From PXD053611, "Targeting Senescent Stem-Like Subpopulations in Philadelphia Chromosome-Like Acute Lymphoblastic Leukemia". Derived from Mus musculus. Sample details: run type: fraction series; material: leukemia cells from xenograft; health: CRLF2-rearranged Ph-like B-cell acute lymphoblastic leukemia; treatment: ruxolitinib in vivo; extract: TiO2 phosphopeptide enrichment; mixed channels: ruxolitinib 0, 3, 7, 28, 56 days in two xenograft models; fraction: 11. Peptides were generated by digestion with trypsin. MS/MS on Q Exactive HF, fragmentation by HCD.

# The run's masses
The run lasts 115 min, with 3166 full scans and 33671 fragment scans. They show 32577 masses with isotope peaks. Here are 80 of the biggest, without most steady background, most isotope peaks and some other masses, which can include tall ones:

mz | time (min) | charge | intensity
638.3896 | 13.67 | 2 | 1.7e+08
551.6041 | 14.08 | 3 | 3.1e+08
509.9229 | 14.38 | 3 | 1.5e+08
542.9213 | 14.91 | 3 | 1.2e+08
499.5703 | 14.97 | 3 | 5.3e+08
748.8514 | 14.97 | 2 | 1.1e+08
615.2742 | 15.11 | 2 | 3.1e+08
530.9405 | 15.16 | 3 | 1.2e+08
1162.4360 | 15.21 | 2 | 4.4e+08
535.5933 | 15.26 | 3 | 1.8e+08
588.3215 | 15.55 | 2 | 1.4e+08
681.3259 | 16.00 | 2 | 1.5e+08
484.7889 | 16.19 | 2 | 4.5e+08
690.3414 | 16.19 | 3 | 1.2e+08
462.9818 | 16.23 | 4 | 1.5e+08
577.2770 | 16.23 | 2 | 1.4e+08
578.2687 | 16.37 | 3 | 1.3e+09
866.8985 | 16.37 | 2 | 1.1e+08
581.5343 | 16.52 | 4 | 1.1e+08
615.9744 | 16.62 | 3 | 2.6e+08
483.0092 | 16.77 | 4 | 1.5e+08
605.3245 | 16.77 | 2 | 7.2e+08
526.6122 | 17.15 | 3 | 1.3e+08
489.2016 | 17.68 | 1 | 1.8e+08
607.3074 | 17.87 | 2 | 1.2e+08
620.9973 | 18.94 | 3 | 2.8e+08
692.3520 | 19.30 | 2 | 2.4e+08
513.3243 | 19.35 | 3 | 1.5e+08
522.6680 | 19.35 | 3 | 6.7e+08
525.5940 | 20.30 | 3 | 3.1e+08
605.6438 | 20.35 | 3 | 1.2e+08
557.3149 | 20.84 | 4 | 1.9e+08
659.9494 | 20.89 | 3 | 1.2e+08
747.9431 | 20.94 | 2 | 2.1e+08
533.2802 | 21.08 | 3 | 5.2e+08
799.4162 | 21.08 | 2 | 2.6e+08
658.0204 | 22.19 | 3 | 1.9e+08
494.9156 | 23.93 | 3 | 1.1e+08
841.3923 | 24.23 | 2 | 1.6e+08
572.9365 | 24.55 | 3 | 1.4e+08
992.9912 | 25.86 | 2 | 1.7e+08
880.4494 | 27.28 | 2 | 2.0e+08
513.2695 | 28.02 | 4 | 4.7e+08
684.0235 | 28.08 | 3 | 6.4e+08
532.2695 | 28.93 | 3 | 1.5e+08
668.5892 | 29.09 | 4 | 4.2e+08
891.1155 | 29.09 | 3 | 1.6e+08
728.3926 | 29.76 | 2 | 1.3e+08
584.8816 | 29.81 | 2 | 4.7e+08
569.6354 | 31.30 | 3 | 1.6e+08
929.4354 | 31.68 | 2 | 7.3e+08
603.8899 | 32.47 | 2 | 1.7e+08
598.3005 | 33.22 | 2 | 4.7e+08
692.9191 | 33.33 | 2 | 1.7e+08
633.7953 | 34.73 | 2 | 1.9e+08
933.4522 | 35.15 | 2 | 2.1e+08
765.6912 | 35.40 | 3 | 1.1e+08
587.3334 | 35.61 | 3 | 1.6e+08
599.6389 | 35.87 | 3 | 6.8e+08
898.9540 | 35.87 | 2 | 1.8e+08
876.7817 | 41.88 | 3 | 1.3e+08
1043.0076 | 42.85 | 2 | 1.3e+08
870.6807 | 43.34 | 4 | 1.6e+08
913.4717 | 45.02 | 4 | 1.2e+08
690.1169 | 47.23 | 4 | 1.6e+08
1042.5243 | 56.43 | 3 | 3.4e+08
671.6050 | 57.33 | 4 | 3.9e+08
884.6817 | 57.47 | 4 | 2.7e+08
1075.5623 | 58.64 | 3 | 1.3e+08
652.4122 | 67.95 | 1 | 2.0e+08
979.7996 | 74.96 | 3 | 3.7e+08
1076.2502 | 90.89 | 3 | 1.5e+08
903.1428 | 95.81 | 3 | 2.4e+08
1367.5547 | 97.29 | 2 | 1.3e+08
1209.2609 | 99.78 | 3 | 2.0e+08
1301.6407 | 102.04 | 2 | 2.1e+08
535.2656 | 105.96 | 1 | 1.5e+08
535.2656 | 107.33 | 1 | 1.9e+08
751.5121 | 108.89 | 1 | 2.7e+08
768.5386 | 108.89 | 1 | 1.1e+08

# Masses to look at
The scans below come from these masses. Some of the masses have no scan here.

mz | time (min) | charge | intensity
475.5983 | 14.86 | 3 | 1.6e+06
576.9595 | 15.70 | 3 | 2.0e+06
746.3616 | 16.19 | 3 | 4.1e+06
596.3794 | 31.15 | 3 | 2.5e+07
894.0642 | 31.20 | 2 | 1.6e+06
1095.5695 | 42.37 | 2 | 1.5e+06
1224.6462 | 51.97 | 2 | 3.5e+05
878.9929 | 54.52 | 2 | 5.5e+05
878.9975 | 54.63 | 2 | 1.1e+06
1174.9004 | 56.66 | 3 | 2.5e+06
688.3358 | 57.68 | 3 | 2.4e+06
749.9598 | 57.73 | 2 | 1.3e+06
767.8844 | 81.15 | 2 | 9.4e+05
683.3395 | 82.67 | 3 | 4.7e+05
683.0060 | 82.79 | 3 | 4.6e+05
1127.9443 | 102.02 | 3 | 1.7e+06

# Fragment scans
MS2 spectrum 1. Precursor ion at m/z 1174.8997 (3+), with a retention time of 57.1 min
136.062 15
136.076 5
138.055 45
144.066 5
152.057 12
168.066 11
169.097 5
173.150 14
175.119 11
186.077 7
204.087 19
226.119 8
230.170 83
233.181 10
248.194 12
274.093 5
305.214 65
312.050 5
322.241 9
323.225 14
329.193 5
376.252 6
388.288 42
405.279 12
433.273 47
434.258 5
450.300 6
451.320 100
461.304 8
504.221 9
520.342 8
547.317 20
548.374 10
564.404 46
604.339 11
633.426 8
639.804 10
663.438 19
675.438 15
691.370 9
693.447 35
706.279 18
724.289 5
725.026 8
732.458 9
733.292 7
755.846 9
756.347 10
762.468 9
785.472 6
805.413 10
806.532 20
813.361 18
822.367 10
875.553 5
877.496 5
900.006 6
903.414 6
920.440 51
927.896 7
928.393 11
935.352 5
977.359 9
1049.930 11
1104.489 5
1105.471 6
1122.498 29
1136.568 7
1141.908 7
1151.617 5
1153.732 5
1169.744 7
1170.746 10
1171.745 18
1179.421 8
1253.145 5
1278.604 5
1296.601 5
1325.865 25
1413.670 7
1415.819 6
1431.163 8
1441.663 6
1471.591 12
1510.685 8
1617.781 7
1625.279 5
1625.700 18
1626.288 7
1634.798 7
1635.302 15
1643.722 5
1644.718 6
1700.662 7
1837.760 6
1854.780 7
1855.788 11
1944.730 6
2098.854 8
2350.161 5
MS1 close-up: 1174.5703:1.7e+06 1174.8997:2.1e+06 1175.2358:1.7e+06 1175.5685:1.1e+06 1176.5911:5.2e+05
Fragment annotation:
- 451.320: y1
- 305.214: intact tag
- 920.440: b6
- 433.273: b1
- 564.404: y2
- 693.447: y3
- 1122.498: b8
- 1325.865: y6
- 547.317: b2
- 806.532: y4
- 663.438: y6++
- 813.361: b12-H3PO4++
- 1625.700: b12-H3PO4
- 675.438: y3-H2O
- 405.279: a1
- 604.339: b3
- 1855.788: b14-H3PO4 isotope
- 928.393: b14-H3PO4++ isotope
- 1049.930: b16-H3PO4++
- 756.347: b11-H3PO4++ isotope
- 639.804: b9++
- 805.413: b5
- 755.846: b11-H3PO4++
- 762.468: internal-SK(tmtpro)IE
- 691.370: b4
- 1510.685: b11-H3PO4
- 633.426: internal-SK(tmtpro)I
- 2098.854: b16-H3PO4
- 520.342: internal-SK(tmtpro)
- 1854.780: b14-H3PO4
- 1141.908: parent-H3PO4+++
- 1413.670: a10
- 927.896: b14-H3PO4++
- 903.414: b6-NH3
- 1105.471: b8-NH3
- 900.006: y10++
- 785.472: y8++
- 1441.663: b10
- 1278.604: b9
- 136.076: imm Y
- 1151.617: y14-H3PO4++
- 1104.489: b8-H2O
Top candidate: (tmtpro)-QNGSNDSDRYS(ph)DNDEDSK(tmtpro)IELK(tmtpro) as its M+1 isotope
ID confidence: 99%

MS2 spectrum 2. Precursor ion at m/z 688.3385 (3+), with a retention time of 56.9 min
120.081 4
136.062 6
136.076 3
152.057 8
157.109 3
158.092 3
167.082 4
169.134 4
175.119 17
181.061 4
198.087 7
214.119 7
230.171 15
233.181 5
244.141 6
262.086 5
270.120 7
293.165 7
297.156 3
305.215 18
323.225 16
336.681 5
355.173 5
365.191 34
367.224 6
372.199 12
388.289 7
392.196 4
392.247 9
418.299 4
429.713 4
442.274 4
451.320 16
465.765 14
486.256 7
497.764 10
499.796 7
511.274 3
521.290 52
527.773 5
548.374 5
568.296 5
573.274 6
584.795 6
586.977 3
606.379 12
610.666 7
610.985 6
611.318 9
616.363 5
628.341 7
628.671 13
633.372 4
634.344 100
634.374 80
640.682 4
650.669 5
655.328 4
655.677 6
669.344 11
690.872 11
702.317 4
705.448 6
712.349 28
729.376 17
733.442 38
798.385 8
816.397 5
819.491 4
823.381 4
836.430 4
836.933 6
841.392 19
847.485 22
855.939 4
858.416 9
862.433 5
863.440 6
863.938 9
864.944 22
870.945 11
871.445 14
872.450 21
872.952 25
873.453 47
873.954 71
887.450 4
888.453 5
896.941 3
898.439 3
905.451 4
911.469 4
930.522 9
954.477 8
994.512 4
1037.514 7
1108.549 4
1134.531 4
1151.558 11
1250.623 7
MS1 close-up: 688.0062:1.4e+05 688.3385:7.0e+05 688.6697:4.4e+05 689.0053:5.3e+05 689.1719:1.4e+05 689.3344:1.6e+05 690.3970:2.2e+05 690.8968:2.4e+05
Fragment annotation:
- 634.374: b3
- 521.290: b2
- 733.442: b4
- 365.191: y7-H3PO4++
- 847.485: b5
- 305.215: intact tag
- 175.119: y1
- 729.376: y7-H3PO4
- 372.199: y3-H3PO4
- 606.379: a3
- 392.247: b1
- 858.416: y8-H3PO4
- 930.522: b6-CH4SO
- 486.256: y9-H3PO4++
- 293.165: y5-H3PO4++
- 655.677: parent-H3PO4+++
- 244.141: y2-H3PO4
- 705.448: a4
- 616.363: b3-H2O
- 336.681: y6-H3PO4++
- 994.512: b6
- 429.713: y8-H3PO4++
- 819.491: a5
- 157.109: y1-H2O
- 158.092: y1-NH3
Top candidate: (tmtpro)-SEIVNM(ox)LEGSGRQS(ph)R
ID confidence: 98%

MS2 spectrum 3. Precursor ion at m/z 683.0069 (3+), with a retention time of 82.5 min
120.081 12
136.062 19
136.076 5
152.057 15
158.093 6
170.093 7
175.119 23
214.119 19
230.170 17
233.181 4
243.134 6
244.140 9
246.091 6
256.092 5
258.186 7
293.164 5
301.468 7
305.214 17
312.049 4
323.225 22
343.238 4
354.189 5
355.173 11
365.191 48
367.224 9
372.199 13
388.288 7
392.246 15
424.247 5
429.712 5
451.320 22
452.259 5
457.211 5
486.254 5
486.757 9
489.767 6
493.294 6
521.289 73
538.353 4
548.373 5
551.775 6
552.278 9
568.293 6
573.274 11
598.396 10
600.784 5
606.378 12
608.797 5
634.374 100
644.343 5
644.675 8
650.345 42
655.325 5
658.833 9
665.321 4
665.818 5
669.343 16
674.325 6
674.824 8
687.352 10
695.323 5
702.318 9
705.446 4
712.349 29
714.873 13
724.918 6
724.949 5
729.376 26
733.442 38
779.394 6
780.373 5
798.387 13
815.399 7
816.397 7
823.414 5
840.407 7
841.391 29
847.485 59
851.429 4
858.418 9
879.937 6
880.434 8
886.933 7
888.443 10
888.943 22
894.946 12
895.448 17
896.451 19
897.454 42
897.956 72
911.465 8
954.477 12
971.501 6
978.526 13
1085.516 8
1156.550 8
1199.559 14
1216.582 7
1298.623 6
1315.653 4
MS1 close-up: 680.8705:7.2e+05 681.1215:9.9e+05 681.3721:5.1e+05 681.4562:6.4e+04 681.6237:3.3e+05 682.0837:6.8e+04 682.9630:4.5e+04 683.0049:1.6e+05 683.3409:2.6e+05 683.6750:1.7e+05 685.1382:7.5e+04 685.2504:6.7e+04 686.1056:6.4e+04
Relative to scan 2, the neutral mass is about 15.99 Da lighter. Shared peaks include scan 2's b1, b2, b3, b4, b5 and y1. Moved by the same mass: scan 2's b6 to 978.526.
Fragment annotation:
- 634.374: b3
- 521.289: b2
- 847.485: b5
- 365.191: y7-H3PO4++
- 650.345: parent-H3PO4+++
- 733.442: b4
- 729.376: y7-H3PO4
- 175.119: y1
- 214.119: internal-VN
- 305.214: intact tag
- 392.246: b1
- 978.526: b6
- 714.873: y13-H3PO4++
- 372.199: y3-H3PO4
- 606.378: a3
- 858.418: y8-H3PO4
- 244.140: y2-H3PO4
- 1216.582: y11-H3PO4
- 243.134: internal-EI
- 158.093: y1-NH3
- 971.501: y9-H3PO4
- 551.775: y10-H3PO4++
- 246.091: internal-NM
- 779.394: y14-H3PO4++
- 493.294: a2
- 293.164: y5-H3PO4++
- 608.797: y11-H3PO4++
- 486.254: y9-H3PO4++
- 429.712: y8-H3PO4++
- 1315.653: y12-H3PO4
- 705.446: a4
Top candidate: (tmtpro)-SEIVNMLEGSGRQS(ph)R
ID confidence: 95%

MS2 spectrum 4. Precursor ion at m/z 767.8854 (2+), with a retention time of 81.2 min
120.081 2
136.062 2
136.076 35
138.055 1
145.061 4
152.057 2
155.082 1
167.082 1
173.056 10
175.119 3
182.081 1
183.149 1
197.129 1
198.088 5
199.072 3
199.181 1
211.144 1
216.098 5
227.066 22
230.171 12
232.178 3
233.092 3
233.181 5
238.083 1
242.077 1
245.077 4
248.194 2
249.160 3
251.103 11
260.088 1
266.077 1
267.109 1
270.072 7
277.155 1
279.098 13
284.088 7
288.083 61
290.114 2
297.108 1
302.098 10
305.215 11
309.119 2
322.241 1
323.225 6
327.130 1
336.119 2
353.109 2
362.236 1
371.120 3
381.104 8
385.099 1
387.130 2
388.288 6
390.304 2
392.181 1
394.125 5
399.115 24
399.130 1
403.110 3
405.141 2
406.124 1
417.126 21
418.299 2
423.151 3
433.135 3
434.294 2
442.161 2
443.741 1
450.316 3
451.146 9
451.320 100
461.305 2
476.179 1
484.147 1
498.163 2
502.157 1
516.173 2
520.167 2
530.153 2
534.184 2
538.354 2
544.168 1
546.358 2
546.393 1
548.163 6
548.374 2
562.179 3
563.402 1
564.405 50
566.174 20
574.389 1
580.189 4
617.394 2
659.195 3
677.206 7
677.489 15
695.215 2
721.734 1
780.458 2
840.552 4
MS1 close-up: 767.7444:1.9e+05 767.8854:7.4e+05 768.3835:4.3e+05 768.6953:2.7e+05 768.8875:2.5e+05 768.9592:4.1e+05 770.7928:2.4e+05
Fragment annotation:
- 451.320: y1
- 288.083: internal-DGD
- 564.405: y2
- 136.076: imm Y
- 399.115: b4-H2O
- 227.066: b2-H2O
- 417.126: b4
- 677.489: y3
- 279.098: internal-DY
- 251.103: internal-DY-CO
- 305.215: intact tag
- 173.056: internal-DG
- 302.098: b3
- 451.146: internal-DGDY
- 284.088: b3-H2O
- 677.206: b6-H2O
- 394.125: internal-DYD
- 580.189: b5
- 840.552: y4
- 245.077: b2
- 145.061: internal-DG-CO
- 249.160: internal-YL-CO
- 562.179: b5-H2O
- 336.119: internal-GDY
- 434.294: y1-NH3
- 695.215: b6
- 442.161: internal-YDY
- 277.155: internal-YL
- 546.393: y2-H2O
- 392.181: internal-DYL
Top candidate: (ac)-SDGDYDYLIK(tmtpro)
ID confidence: 99%

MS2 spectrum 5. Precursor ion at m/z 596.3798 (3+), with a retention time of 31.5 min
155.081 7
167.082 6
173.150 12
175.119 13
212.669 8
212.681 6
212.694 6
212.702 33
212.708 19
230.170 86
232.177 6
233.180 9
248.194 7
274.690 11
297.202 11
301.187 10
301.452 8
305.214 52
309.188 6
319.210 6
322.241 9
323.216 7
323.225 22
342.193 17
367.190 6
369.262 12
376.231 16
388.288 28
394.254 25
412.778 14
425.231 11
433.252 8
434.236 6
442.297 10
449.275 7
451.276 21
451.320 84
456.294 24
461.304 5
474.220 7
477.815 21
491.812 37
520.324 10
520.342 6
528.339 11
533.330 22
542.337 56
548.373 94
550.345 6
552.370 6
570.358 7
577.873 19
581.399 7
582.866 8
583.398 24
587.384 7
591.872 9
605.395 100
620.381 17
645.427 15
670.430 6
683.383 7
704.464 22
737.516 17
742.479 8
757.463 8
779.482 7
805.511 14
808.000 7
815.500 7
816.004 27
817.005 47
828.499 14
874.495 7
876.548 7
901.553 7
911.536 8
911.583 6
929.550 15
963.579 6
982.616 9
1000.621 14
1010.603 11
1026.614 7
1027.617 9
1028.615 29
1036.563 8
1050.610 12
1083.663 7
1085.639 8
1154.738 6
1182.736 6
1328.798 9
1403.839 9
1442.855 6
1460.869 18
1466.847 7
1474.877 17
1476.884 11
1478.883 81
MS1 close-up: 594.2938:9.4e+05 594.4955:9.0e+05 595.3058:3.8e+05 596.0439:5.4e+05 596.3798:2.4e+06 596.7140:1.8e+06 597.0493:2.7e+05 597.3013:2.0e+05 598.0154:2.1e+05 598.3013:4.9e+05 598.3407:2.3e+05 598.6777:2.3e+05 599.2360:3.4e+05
Fragment annotation:
- 605.395: y3
- 548.373: y2
- 451.320: y1
- 542.337: b5++
- 305.214: intact tag
- 491.812: b4++
- 394.254: y5-H2O++
- 456.294: b3++
- 704.464: y4
- 533.330: b5-H2O++
- 620.381: b7++
- 737.516: b1
- 805.511: y5
- 412.778: b2++
- 369.262: b1++
- 1050.610: y8
- 274.690: y2++
- 982.616: b4
- 591.872: b6++
- 582.866: b6-H2O++
- 587.384: y3-H2O
- 876.548: y6
- 1083.663: b5
- 911.583: b3
- 1182.736: b6
- 1154.738: a6
- 963.579: y7
Top candidate: (tmtpro)-K(tmtpro)SSATVGPK(tmtpro)
ID confidence: 99%

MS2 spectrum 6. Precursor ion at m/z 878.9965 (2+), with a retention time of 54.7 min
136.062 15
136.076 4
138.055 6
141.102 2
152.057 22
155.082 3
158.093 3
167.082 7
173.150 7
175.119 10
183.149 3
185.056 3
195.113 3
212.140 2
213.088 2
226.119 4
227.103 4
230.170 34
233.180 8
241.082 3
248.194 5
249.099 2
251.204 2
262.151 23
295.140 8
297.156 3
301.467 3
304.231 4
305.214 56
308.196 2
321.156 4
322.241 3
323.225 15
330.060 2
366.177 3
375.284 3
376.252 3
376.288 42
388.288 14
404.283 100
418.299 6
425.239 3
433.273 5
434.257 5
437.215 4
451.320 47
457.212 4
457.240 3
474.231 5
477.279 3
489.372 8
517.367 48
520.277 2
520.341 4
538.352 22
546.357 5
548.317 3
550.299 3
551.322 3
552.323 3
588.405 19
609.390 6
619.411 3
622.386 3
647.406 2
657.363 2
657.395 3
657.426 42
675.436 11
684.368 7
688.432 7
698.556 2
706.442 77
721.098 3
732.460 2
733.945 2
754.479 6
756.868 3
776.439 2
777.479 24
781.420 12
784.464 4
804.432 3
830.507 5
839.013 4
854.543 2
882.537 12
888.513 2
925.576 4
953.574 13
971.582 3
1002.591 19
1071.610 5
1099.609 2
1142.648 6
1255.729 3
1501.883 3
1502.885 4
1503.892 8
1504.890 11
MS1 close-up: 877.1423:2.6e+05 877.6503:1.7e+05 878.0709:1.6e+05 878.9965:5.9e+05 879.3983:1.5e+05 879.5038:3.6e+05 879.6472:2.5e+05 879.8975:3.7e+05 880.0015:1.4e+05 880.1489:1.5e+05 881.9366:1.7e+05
Fragment annotation:
- 404.283: b1
- 706.442: y4
- 305.214: intact tag
- 517.367: b2
- 451.320: y1
- 657.426: b4-H3PO4
- 376.288: a1
- 777.479: y5
- 538.352: y2
- 1002.591: y7
- 588.405: b3
- 953.574: b7-H3PO4
- 882.537: b6-H3PO4
- 489.372: a2
- 688.432: y4-H2O
- 1142.648: y9-H3PO4
- 609.390: y3
- 754.479: b5-H3PO4
- 1071.610: y8-H3PO4
- 226.119: internal-PQ
- 520.341: y2-H2O
- 1255.729: y10-H3PO4
- 297.156: internal-PQA
- 888.513: y6-NH3
Top candidate: (tmtpro)-VIAS(ph)PQAPASK(tmtpro)
ID confidence: 99%

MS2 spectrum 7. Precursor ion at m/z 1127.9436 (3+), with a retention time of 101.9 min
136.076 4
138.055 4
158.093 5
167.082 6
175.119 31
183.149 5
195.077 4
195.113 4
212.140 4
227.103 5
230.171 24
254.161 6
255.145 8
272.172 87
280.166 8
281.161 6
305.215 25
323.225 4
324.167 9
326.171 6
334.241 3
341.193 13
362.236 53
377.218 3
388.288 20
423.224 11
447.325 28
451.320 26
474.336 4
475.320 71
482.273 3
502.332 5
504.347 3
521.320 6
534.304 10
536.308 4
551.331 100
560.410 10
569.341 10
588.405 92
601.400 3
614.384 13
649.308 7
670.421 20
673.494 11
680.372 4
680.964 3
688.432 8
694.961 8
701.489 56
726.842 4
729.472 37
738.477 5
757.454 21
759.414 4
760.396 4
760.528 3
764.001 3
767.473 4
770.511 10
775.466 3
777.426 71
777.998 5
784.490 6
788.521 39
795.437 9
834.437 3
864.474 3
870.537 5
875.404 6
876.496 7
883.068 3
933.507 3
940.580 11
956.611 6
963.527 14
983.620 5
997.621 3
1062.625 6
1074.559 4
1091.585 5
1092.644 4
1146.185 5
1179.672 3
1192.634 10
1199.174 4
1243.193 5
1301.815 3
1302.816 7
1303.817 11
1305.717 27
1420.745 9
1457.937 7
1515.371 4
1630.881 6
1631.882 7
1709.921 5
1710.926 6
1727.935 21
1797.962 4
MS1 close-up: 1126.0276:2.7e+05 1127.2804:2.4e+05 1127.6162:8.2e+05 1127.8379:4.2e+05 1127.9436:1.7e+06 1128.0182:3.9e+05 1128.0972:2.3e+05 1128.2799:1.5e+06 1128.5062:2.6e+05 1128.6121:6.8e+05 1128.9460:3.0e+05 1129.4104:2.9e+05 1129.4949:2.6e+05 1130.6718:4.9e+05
Fragment annotation:
- 551.331: y5-H3PO4
- 588.405: b3
- 272.172: y2
- 475.320: b2
- 777.426: y7-H3PO4
- 701.489: b4
- 362.236: b1
- 788.521: b5
- 729.472: b9-H3PO4++
- 175.119: y1
- 447.325: a2
- 1305.717: y12-H3PO4
- 305.215: intact tag
- 1727.935: y16-H3PO4
- 963.527: y9-H3PO4
- 341.193: y3-H3PO4
- 423.224: internal-PPID
- 673.494: a4
- 940.580: b13-H3PO4++
- 1192.634: y11-H3PO4
- 770.511: b5-H2O
- 560.410: a3
- 1420.745: y13-H3PO4
- 694.961: b8++
- 688.432: internal-SPAK(tmtpro)
- 255.145: y2-NH3
- 1631.882: y15-H3PO4 isotope
- 1457.937: b9-H3PO4
- 876.496: y8-H3PO4
- 649.308: y5
- 326.171: internal-PID
- 254.161: y2-H2O
- 1630.881: y15-H3PO4
- 956.611: b7
- 875.404: y7
- 158.093: y1-NH3
- 777.998: b10-H3PO4++
- 1091.585: y10-H3PO4
- 227.103: internal-PE
- 195.113: internal-PP
- 536.308: internal-PPIDL
- 680.372: y6-H3PO4
- 334.241: a1
- 883.068: b12-H3PO4++
- 504.347: internal-AK(tmtpro)
- 864.474: y16-H3PO4++
- 601.400: internal-PAK(tmtpro)
- 760.528: a5
Top candidate: (tmtpro)-GILISPAK(tmtpro)S(ph)PPIDLTQSVPEPLS(ph)PR as its M+1 isotope
ID confidence: 99%

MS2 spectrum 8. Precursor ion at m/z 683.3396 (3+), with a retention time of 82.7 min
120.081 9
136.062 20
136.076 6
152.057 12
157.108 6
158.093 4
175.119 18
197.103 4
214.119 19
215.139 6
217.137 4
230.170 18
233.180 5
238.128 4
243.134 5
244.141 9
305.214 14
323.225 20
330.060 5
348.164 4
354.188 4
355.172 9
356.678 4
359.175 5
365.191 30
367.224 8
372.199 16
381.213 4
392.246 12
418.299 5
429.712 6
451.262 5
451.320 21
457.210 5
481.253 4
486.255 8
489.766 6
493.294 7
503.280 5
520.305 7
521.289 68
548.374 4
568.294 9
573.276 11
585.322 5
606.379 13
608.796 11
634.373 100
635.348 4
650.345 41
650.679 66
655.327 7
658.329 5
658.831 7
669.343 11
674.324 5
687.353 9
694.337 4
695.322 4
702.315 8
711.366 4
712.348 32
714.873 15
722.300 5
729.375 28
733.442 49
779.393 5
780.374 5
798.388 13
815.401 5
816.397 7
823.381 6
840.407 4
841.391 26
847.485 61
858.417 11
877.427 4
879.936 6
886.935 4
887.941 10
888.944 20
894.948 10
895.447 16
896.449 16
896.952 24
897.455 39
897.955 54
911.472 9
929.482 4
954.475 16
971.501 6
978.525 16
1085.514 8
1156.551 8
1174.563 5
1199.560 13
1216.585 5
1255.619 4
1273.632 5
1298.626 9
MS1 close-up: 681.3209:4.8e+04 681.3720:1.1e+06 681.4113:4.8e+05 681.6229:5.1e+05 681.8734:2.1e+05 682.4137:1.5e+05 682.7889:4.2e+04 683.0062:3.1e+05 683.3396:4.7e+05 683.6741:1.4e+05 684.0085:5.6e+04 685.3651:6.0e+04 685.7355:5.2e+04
Fragment annotation:
- 634.373: b3
- 521.289: b2
- 650.679: parent-H3PO4+++ isotope
- 847.485: b5
- 733.442: b4
- 650.345: parent-H3PO4+++
- 365.191: y7-H3PO4++
- 729.375: y7-H3PO4
- 214.119: internal-VN
- 175.119: y1
- 978.525: b6
- 372.199: y3-H3PO4
- 714.873: y13-H3PO4++
- 305.214: intact tag
- 606.379: a3
- 392.246: b1
- 858.417: y8-H3PO4
- 608.796: y11-H3PO4++
- 244.141: y2-H3PO4
- 486.255: y9-H3PO4++
- 493.294: a2
- 658.831: y12-H3PO4++ isotope
- 157.108: y1-H2O
- 971.501: y9-H3PO4
- 429.712: y8-H3PO4++
- 215.139: internal-EI-CO
- 779.393: y14-H3PO4++
- 1216.585: y11-H3PO4
- 359.175: internal-NML
- 243.134: internal-EI
- 503.280: b2-H2O
- 658.329: y12-H3PO4++
- 585.322: y5-H3PO4
- 158.093: y1-NH3
Top candidate: (tmtpro)-SEIVNMLEGSGRQS(ph)R as its M+1 isotope
ID confidence: 98%

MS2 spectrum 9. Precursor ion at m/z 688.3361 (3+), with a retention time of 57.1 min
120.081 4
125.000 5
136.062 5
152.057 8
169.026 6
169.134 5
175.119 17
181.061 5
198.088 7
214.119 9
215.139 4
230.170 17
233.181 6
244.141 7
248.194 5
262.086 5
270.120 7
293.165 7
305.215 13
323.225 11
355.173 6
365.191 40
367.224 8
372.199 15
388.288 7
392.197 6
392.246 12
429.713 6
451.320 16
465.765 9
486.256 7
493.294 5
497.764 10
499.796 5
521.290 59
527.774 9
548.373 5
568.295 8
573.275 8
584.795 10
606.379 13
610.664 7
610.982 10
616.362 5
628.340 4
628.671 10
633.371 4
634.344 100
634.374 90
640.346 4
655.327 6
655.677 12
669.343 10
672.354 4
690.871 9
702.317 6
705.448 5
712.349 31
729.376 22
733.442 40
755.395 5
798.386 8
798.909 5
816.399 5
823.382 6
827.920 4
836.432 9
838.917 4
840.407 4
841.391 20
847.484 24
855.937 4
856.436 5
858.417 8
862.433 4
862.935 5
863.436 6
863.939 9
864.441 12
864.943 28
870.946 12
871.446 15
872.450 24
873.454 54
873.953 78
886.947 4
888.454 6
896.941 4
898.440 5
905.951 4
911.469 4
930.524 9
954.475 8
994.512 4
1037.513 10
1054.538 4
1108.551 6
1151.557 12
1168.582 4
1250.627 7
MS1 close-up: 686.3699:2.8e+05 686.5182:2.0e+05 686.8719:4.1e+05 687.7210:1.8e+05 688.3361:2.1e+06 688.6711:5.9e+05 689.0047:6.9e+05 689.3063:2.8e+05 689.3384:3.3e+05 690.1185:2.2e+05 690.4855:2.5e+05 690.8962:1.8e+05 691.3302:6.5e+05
The same precursor as scan 2 and at about the same time. Shared peaks include scan 2's b1, b2, b3, b4, b5, b6 and y1.
Fragment annotation:
- 634.374: b3
- 521.290: b2
- 733.442: b4
- 365.191: y7-H3PO4++
- 847.484: b5
- 729.376: y7-H3PO4
- 175.119: y1
- 372.199: y3-H3PO4
- 606.379: a3
- 305.215: intact tag
- 655.677: parent-H3PO4+++
- 392.246: b1
- 930.524: b6-CH4SO
- 858.417: y8-H3PO4
- 486.256: y9-H3PO4++
- 293.165: y5-H3PO4++
- 244.141: y2-H3PO4
- 429.713: y8-H3PO4++
- 705.448: a4
- 616.362: b3-H2O
- 493.294: a2
- 994.512: b6
- 672.354: y6-H3PO4
Top candidate: (tmtpro)-SEIVNM(ox)LEGSGRQS(ph)R
ID confidence: 98%

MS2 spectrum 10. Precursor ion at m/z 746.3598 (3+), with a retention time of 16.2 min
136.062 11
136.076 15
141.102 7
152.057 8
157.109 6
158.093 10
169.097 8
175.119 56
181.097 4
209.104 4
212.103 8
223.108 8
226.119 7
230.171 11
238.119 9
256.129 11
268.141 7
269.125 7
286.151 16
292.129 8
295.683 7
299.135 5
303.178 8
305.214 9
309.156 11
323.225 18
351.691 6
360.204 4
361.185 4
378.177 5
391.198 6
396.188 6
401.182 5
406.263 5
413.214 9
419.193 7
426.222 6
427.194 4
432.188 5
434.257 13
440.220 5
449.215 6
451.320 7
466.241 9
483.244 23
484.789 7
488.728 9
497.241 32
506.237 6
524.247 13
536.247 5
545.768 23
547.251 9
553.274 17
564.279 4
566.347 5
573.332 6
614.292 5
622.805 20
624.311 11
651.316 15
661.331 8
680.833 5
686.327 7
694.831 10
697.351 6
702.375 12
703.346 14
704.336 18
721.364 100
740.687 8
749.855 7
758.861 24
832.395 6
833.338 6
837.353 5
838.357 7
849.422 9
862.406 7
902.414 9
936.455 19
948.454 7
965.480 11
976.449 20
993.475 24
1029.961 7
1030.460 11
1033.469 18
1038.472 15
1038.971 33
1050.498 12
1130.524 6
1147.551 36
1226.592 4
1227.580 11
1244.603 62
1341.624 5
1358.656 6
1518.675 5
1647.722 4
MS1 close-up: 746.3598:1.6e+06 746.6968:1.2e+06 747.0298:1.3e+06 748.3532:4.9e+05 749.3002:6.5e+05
Fragment annotation:
- 721.364: y6
- 1244.603: y11
- 175.119: y1
- 1147.551: y10
- 497.241: b5++
- 993.475: b5
- 758.861: b10++
- 545.768: b6++
- 976.449: b5-NH3
- 622.805: y11++
- 936.455: y8
- 704.336: y6-NH3
- 1033.469: y9-NH3
- 553.274: y4
- 286.151: y2-NH3
- 651.316: b8++
- 136.076: imm Y
- 703.346: y6-H2O
- 434.257: b1
- 524.247: internal-PPNSQ
- 1050.498: y9
- 702.375: b3-NH3
- 1227.580: y11-NH3
- 309.156: internal-NPP
- 965.480: a5
- 624.311: y5
- 256.129: internal-PAS
- 694.831: b9++
- 158.093: y1-NH3
- 547.251: internal-PASYQ
- 305.214: intact tag
- 466.241: y3
- 849.422: y7
- 238.119: internal-PAS-H2O
- 902.414: y15++
- 488.728: b5-NH3++
- 212.103: internal-NP
- 292.129: internal-YQ
- 740.687: parent-NH3+++
- 303.178: y2
- 169.097: internal-PA
- 862.406: b4-NH3
- 226.119: internal-QP
- 295.683: b2++
- 749.855: b10-H2O++
- 419.193: internal-PASY
- 141.102: internal-PA-CO
- 573.332: b2-NH3
- 396.188: internal-PPNS
- 1130.524: y10-NH3
- 449.215: y3-NH3
- 351.691: b3-NH3++
- 157.109: y1-H2O
- 1358.656: y12
- 832.395: y7-NH3
- 406.263: a1
- 440.220: b4++
- 614.292: y11-NH3++
- 1518.675: y13
- 1341.624: y12-NH3
- 536.247: y4-NH3
- 299.135: internal-PNS
- 1647.722: y14
- 361.185: y6++
- 427.194: internal-PNSQ
- 360.204: b3++
- 1226.592: y11-H2O
Top candidate: (tmtpro)-EREC(cam)NPPNSQPASYQR
ID confidence: 99%

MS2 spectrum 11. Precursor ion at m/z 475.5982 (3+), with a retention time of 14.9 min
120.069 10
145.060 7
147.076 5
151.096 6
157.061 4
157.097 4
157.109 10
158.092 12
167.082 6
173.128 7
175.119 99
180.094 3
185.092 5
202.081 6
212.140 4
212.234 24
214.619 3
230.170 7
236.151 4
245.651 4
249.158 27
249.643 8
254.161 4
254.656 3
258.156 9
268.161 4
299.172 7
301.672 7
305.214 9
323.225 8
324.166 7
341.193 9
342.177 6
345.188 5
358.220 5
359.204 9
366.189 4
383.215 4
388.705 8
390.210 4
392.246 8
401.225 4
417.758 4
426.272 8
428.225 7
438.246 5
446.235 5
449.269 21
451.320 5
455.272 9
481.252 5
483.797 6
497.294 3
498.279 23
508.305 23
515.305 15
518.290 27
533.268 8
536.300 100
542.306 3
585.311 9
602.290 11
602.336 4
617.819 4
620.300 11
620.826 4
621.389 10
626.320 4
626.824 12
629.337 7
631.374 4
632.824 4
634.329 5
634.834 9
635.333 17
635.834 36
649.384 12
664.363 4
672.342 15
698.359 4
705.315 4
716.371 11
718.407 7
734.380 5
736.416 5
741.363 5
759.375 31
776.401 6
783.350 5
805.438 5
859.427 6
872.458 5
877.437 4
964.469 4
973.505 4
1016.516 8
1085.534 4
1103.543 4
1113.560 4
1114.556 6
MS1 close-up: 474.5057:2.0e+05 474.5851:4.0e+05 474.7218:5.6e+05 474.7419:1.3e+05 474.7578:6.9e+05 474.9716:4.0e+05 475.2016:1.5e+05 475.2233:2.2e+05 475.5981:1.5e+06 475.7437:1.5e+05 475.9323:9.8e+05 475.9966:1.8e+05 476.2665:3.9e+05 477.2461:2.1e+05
Fragment annotation:
- 536.300: b3
- 175.119: y1
- 759.375: y7-NH3
- 518.290: b3-H2O
- 498.279: y4-NH3
- 508.305: a3
- 449.269: b2
- 515.305: y4
- 672.342: y6-NH3
- 649.384: b4
- 158.092: y1-NH3
- 157.109: y1-H2O
- 621.389: a4
- 305.214: intact tag
- 341.193: internal-PSR
- 585.311: y5-NH3
- 258.156: y4++
- 249.643: y4-NH3++
- 1016.516: y10-NH3
- 392.246: b1
- 388.705: y7++
- 718.407: b5-H2O
- 428.225: internal-SPSR
- 145.060: internal-GS
- 301.672: y5++
- 776.401: y7
- 167.082: internal-SP-H2O
- 736.416: b5
- 185.092: internal-SP
- 345.188: y6++
- 872.458: y8-NH3
- 805.438: b6-H2O
- 602.336: y5
- 401.225: y3-NH3
- 157.097: internal-SP-CO
- 631.374: b4-H2O
- 497.294: y4-H2O
Top candidate: (tmtpro)-SGSISSSPSRR
ID confidence: 99%

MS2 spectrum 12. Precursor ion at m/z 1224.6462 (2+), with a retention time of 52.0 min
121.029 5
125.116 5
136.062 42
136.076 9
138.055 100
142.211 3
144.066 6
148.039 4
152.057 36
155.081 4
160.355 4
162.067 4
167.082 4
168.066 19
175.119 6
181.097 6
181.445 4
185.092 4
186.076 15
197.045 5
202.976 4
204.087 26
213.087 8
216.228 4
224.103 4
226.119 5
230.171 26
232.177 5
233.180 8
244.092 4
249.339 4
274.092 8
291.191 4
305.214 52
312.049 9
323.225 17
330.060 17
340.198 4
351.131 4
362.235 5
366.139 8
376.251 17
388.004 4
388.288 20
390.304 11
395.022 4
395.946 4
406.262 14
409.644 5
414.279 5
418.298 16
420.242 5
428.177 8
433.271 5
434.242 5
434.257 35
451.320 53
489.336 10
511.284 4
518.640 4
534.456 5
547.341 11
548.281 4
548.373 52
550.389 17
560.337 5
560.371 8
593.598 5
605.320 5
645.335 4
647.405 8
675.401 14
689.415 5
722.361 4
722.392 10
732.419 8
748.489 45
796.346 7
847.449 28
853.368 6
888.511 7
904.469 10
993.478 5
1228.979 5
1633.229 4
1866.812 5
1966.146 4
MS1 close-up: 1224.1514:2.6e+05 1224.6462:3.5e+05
Fragment annotation:
- 451.320: y1
- 305.214: intact tag
- 748.489: y4
- 434.257: b1
- 847.449: b5
- 550.389: y2
- 406.262: a1
- 675.401: b3
- 547.341: b2
- 904.469: b6
- 647.405: a3
- 732.419: b4
Top candidate: (tmtpro)-ELQGDGPPSSPTN(deam)DPTVK(tmtpro)
ID confidence: 50%
Not ruled out: (tmtpro)-ELQGDGPPSSPTNDPTVK(tmtpro) as its M+1 isotope (confidence 40%)

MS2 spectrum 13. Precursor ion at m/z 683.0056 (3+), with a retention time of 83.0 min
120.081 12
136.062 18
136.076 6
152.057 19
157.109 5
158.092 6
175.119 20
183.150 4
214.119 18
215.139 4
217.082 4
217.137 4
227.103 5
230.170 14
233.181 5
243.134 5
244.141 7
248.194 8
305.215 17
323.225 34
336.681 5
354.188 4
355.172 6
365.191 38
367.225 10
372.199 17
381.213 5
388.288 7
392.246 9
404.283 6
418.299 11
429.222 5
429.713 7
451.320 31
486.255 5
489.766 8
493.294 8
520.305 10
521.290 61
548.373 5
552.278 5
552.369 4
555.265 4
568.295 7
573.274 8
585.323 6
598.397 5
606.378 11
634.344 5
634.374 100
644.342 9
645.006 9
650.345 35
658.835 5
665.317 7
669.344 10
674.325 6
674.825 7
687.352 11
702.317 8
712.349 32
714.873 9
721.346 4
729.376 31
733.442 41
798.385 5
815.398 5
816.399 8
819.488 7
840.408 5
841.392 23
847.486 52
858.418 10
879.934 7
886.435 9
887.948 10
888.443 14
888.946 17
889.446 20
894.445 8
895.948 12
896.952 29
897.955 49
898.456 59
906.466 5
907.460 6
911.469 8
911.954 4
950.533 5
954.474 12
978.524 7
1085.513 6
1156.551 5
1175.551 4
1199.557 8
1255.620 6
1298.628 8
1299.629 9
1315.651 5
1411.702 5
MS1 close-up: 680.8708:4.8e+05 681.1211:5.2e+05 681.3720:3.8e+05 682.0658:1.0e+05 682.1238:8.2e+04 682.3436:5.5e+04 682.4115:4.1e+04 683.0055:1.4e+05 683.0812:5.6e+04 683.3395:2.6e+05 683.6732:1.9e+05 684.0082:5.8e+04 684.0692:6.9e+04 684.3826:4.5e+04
The same precursor as scan 3 and at about the same time. Recurring here: scan 3's b1, b2, b3, b4, b5, b6 and y1.
Fragment annotation:
- 634.374: b3
- 521.290: b2
- 847.486: b5
- 733.442: b4
- 365.191: y7-H3PO4++
- 650.345: parent-H3PO4+++
- 729.376: y7-H3PO4
- 175.119: y1
- 372.199: y3-H3PO4
- 305.215: intact tag
- 606.378: a3
- 858.418: y8-H3PO4
- 392.246: b1
- 714.873: y13-H3PO4++
- 493.294: a2
- 978.524: b6
- 429.713: y8-H3PO4++
- 244.141: y2-H3PO4
- 819.488: a5
- 158.092: y1-NH3
- 585.323: y5-H3PO4
- 336.681: y6-H3PO4++
- 1315.651: y12-H3PO4
- 429.222: internal-SGRQ
- 486.255: y9-H3PO4++
- 157.109: y1-H2O
- 950.533: a6
Top candidate: (tmtpro)-SEIVNMLEGSGRQS(ph)R
ID confidence: 98%

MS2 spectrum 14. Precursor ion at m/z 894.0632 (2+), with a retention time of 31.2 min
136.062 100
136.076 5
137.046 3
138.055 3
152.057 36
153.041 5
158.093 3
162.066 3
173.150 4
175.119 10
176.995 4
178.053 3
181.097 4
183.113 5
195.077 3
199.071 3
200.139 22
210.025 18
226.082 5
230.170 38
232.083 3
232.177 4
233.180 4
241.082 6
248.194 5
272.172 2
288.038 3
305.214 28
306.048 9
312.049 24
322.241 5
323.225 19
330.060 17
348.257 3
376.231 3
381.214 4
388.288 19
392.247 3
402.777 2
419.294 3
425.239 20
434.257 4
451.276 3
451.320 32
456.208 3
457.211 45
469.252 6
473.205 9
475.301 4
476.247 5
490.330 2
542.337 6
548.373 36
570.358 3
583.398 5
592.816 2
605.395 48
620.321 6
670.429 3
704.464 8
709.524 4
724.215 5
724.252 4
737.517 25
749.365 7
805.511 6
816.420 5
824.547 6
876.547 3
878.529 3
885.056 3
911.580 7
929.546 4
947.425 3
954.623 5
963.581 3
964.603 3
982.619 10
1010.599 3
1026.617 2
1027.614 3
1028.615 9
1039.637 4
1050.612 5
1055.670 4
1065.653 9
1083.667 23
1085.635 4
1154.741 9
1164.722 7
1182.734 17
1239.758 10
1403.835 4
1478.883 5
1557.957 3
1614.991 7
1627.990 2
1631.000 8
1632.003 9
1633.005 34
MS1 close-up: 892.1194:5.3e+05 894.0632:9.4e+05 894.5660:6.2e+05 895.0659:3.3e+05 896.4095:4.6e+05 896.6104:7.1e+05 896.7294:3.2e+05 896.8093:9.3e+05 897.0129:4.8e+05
The same neutral mass as scan 5, at another charge and at about the same time. The peaks in common include scan 5's y1, y2, y3, y4, y5, y6, y7 and y8.
Fragment annotation:
- 605.395: y3
- 548.373: y2
- 451.320: y1
- 305.214: intact tag
- 737.517: b1
- 1083.667: b5
- 1182.734: b6
- 982.619: b4
- 1239.758: b7
- 1065.653: b5-H2O
- 1154.741: a6
- 704.464: y4
- 1164.722: b6-H2O
- 911.580: b3
- 824.547: b2
- 805.511: y5
- 542.337: b5++
- 954.623: a4
- 1050.612: y8
- 1055.670: a5
- 709.524: a1
- 964.603: b4-H2O
- 876.547: y6
- 963.581: y7
- 885.056: parent-H2O++
Top candidate: (tmtpro)-K(tmtpro)SSATVGPK(tmtpro)
ID confidence: 99%

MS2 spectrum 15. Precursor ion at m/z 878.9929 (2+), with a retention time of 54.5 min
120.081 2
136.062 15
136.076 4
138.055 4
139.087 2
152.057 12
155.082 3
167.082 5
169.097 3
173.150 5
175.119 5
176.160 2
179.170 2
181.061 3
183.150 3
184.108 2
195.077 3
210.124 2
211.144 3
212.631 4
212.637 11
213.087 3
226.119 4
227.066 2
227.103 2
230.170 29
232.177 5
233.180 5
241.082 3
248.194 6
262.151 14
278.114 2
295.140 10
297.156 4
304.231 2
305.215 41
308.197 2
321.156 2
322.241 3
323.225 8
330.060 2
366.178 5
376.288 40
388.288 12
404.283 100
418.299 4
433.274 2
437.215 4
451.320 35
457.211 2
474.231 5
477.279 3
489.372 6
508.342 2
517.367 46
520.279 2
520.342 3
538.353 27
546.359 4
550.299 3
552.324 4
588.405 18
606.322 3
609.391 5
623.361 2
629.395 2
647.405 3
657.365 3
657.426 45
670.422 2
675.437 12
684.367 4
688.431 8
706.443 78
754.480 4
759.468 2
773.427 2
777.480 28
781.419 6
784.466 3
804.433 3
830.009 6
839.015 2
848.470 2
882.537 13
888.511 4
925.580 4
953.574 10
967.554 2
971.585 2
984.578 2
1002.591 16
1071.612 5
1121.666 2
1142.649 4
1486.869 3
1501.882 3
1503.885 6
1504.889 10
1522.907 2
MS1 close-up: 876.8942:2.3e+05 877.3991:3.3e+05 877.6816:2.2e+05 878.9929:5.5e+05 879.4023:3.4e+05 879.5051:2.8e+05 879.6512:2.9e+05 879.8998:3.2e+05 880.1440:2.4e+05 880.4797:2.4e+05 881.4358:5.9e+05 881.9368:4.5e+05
Same precursor as scan 6 and at about the same time. Shared peaks include scan 6's b2, b3, y1, y2, y3, y4, y5 and y7.
Fragment annotation:
- 404.283: b1
- 706.443: y4
- 517.367: b2
- 657.426: b4-H3PO4
- 305.215: intact tag
- 376.288: a1
- 451.320: y1
- 777.480: y5
- 538.353: y2
- 588.405: b3
- 1002.591: y7
- 882.537: b6-H3PO4
- 953.574: b7-H3PO4
- 688.431: y4-H2O
- 830.009: parent-H3PO4++
- 489.372: a2
- 609.391: y3
- 1071.612: y8-H3PO4
- 1142.649: y9-H3PO4
- 226.119: internal-PQ
- 888.511: y6-NH3
- 297.156: internal-PQA
- 754.480: b5-H3PO4
- 169.097: internal-AP
- 520.342: y2-H2O
- 759.468: y5-H2O
- 1121.666: b9-H3PO4
- 984.578: y7-H2O
Top candidate: (tmtpro)-VIAS(ph)PQAPASK(tmtpro)
ID confidence: 90%

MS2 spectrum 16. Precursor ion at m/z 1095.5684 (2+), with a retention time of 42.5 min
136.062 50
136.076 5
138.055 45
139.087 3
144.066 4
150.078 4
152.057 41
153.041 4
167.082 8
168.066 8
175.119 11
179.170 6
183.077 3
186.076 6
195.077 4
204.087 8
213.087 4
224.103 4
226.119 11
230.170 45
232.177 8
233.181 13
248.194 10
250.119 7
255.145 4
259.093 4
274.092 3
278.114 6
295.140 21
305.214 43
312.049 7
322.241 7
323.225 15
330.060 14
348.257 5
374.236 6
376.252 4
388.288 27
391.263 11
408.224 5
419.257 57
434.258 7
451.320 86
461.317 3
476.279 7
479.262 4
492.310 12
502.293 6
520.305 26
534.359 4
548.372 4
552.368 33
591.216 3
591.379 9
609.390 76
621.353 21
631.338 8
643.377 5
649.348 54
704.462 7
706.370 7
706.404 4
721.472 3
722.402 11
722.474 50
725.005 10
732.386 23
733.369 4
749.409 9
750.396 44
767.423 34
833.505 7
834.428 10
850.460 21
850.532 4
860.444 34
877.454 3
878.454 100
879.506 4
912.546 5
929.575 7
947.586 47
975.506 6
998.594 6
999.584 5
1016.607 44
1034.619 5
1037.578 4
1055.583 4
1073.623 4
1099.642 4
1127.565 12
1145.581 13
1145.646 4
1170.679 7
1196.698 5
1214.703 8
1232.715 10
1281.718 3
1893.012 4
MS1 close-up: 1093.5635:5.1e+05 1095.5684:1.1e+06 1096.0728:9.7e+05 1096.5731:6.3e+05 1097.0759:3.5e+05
Fragment annotation:
- 878.454: b5
- 451.320: y1
- 609.390: y3
- 419.257: b1
- 649.348: b3
- 722.474: y4
- 947.586: y6
- 1016.607: y7-H3PO4
- 750.396: b4
- 305.214: intact tag
- 860.444: b5-H2O
- 552.368: y2
- 520.305: b2
- 732.386: b4-H2O
- 850.460: a5
- 621.353: a3
- 1145.581: b8-H3PO4
- 492.310: a2
- 722.402: a4
- 226.119: internal-QP
- 391.263: a1
- 591.379: y3-H2O
- 631.338: b3-H2O
- 1214.703: y9-H3PO4
- 833.505: y5-NH3
- 704.462: y4-H2O
- 929.575: y6-H2O
- 502.293: b2-H2O
- 975.506: b6
- 850.532: y5
- 733.369: b4-NH3
- 534.359: y2-H2O
- 591.216: internal-PTS(ph)PQ
Top candidate: (tmtpro)-NTETQPTS(ph)PQLGTK(tmtpro)
ID confidence: 65%
Not ruled out: (tmtpro)-NTETQPT(ph)SPQLGTK(tmtpro) (confidence 30%)

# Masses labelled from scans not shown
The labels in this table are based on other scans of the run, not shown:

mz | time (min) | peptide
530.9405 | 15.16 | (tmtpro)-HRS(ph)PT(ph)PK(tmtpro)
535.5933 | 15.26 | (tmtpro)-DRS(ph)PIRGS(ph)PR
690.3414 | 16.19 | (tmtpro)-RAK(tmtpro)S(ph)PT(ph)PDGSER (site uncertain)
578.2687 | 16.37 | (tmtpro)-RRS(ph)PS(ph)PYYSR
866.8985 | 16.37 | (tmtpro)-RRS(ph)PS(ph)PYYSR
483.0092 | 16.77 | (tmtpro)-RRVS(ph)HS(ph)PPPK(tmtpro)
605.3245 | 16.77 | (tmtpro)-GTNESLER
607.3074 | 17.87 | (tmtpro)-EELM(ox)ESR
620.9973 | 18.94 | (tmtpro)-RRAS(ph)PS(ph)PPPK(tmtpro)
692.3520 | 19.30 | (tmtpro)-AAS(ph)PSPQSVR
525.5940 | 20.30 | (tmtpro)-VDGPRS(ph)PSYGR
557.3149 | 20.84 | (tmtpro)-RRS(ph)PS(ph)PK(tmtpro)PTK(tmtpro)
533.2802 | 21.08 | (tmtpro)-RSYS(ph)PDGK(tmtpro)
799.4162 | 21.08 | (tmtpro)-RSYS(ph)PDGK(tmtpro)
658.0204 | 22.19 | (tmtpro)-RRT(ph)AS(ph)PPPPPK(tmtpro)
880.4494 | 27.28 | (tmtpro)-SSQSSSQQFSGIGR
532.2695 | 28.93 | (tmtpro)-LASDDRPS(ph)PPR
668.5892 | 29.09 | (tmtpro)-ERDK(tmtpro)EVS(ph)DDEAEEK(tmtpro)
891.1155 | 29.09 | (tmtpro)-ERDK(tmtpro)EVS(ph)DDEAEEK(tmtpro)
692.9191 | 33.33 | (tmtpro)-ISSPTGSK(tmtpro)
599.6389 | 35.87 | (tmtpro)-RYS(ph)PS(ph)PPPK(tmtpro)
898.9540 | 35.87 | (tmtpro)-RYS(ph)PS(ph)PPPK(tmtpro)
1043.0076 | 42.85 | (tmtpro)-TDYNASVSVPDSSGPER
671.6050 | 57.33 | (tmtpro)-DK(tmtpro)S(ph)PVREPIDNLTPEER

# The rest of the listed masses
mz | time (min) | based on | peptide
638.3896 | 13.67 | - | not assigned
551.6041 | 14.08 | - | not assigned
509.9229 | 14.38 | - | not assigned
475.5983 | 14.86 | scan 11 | (tmtpro)-SGSISSSPSRR
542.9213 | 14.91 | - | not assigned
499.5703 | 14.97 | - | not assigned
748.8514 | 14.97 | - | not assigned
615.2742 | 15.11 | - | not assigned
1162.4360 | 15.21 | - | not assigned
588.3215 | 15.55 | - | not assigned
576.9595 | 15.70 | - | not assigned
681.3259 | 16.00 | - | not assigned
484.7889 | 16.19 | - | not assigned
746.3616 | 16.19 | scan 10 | (tmtpro)-EREC(cam)NPPNSQPASYQR
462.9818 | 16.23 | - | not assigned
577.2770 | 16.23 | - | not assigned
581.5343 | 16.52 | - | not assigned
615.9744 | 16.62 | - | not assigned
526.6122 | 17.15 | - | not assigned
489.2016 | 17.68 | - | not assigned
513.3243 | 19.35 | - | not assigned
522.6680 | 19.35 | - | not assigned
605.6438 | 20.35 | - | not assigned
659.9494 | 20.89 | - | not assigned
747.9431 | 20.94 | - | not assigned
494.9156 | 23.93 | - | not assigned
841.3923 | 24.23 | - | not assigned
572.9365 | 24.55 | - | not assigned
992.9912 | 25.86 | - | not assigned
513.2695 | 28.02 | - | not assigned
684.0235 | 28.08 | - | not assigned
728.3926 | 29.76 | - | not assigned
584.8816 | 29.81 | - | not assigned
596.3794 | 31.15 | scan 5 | (tmtpro)-K(tmtpro)SSATVGPK(tmtpro)
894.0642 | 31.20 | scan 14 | (tmtpro)-K(tmtpro)SSATVGPK(tmtpro)
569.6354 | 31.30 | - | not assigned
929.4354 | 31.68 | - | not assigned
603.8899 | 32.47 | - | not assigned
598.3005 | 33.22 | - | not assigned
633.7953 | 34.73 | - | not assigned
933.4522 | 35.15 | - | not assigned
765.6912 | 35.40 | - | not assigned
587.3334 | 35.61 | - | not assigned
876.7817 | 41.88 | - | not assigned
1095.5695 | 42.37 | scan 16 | (tmtpro)-NTETQPTS(ph)PQLGTK(tmtpro) (site uncertain)
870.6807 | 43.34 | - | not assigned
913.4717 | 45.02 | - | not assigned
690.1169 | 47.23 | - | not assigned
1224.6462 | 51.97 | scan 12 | (tmtpro)-ELQGDGPPSSPTN(deam)DPTVK(tmtpro) (uncertain)
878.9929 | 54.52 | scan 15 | (tmtpro)-VIAS(ph)PQAPASK(tmtpro)
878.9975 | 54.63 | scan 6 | (tmtpro)-VIAS(ph)PQAPASK(tmtpro)
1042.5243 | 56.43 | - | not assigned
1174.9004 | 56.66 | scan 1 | (tmtpro)-QNGSNDSDRYS(ph)DNDEDSK(tmtpro)IELK(tmtpro) as its M+1 isotope
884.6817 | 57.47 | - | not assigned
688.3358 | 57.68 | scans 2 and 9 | (tmtpro)-SEIVNM(ox)LEGSGRQS(ph)R
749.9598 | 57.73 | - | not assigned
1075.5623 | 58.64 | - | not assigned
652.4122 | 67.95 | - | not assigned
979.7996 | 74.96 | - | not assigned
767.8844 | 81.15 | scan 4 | (ac)-SDGDYDYLIK(tmtpro)
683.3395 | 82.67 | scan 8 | (tmtpro)-SEIVNMLEGSGRQS(ph)R as its M+1 isotope
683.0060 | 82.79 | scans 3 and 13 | (tmtpro)-SEIVNMLEGSGRQS(ph)R
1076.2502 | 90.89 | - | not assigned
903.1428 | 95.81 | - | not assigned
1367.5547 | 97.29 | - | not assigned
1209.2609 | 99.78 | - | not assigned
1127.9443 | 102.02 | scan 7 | (tmtpro)-GILISPAK(tmtpro)S(ph)PPIDLTQSVPEPLS(ph)PR as its M+1 isotope
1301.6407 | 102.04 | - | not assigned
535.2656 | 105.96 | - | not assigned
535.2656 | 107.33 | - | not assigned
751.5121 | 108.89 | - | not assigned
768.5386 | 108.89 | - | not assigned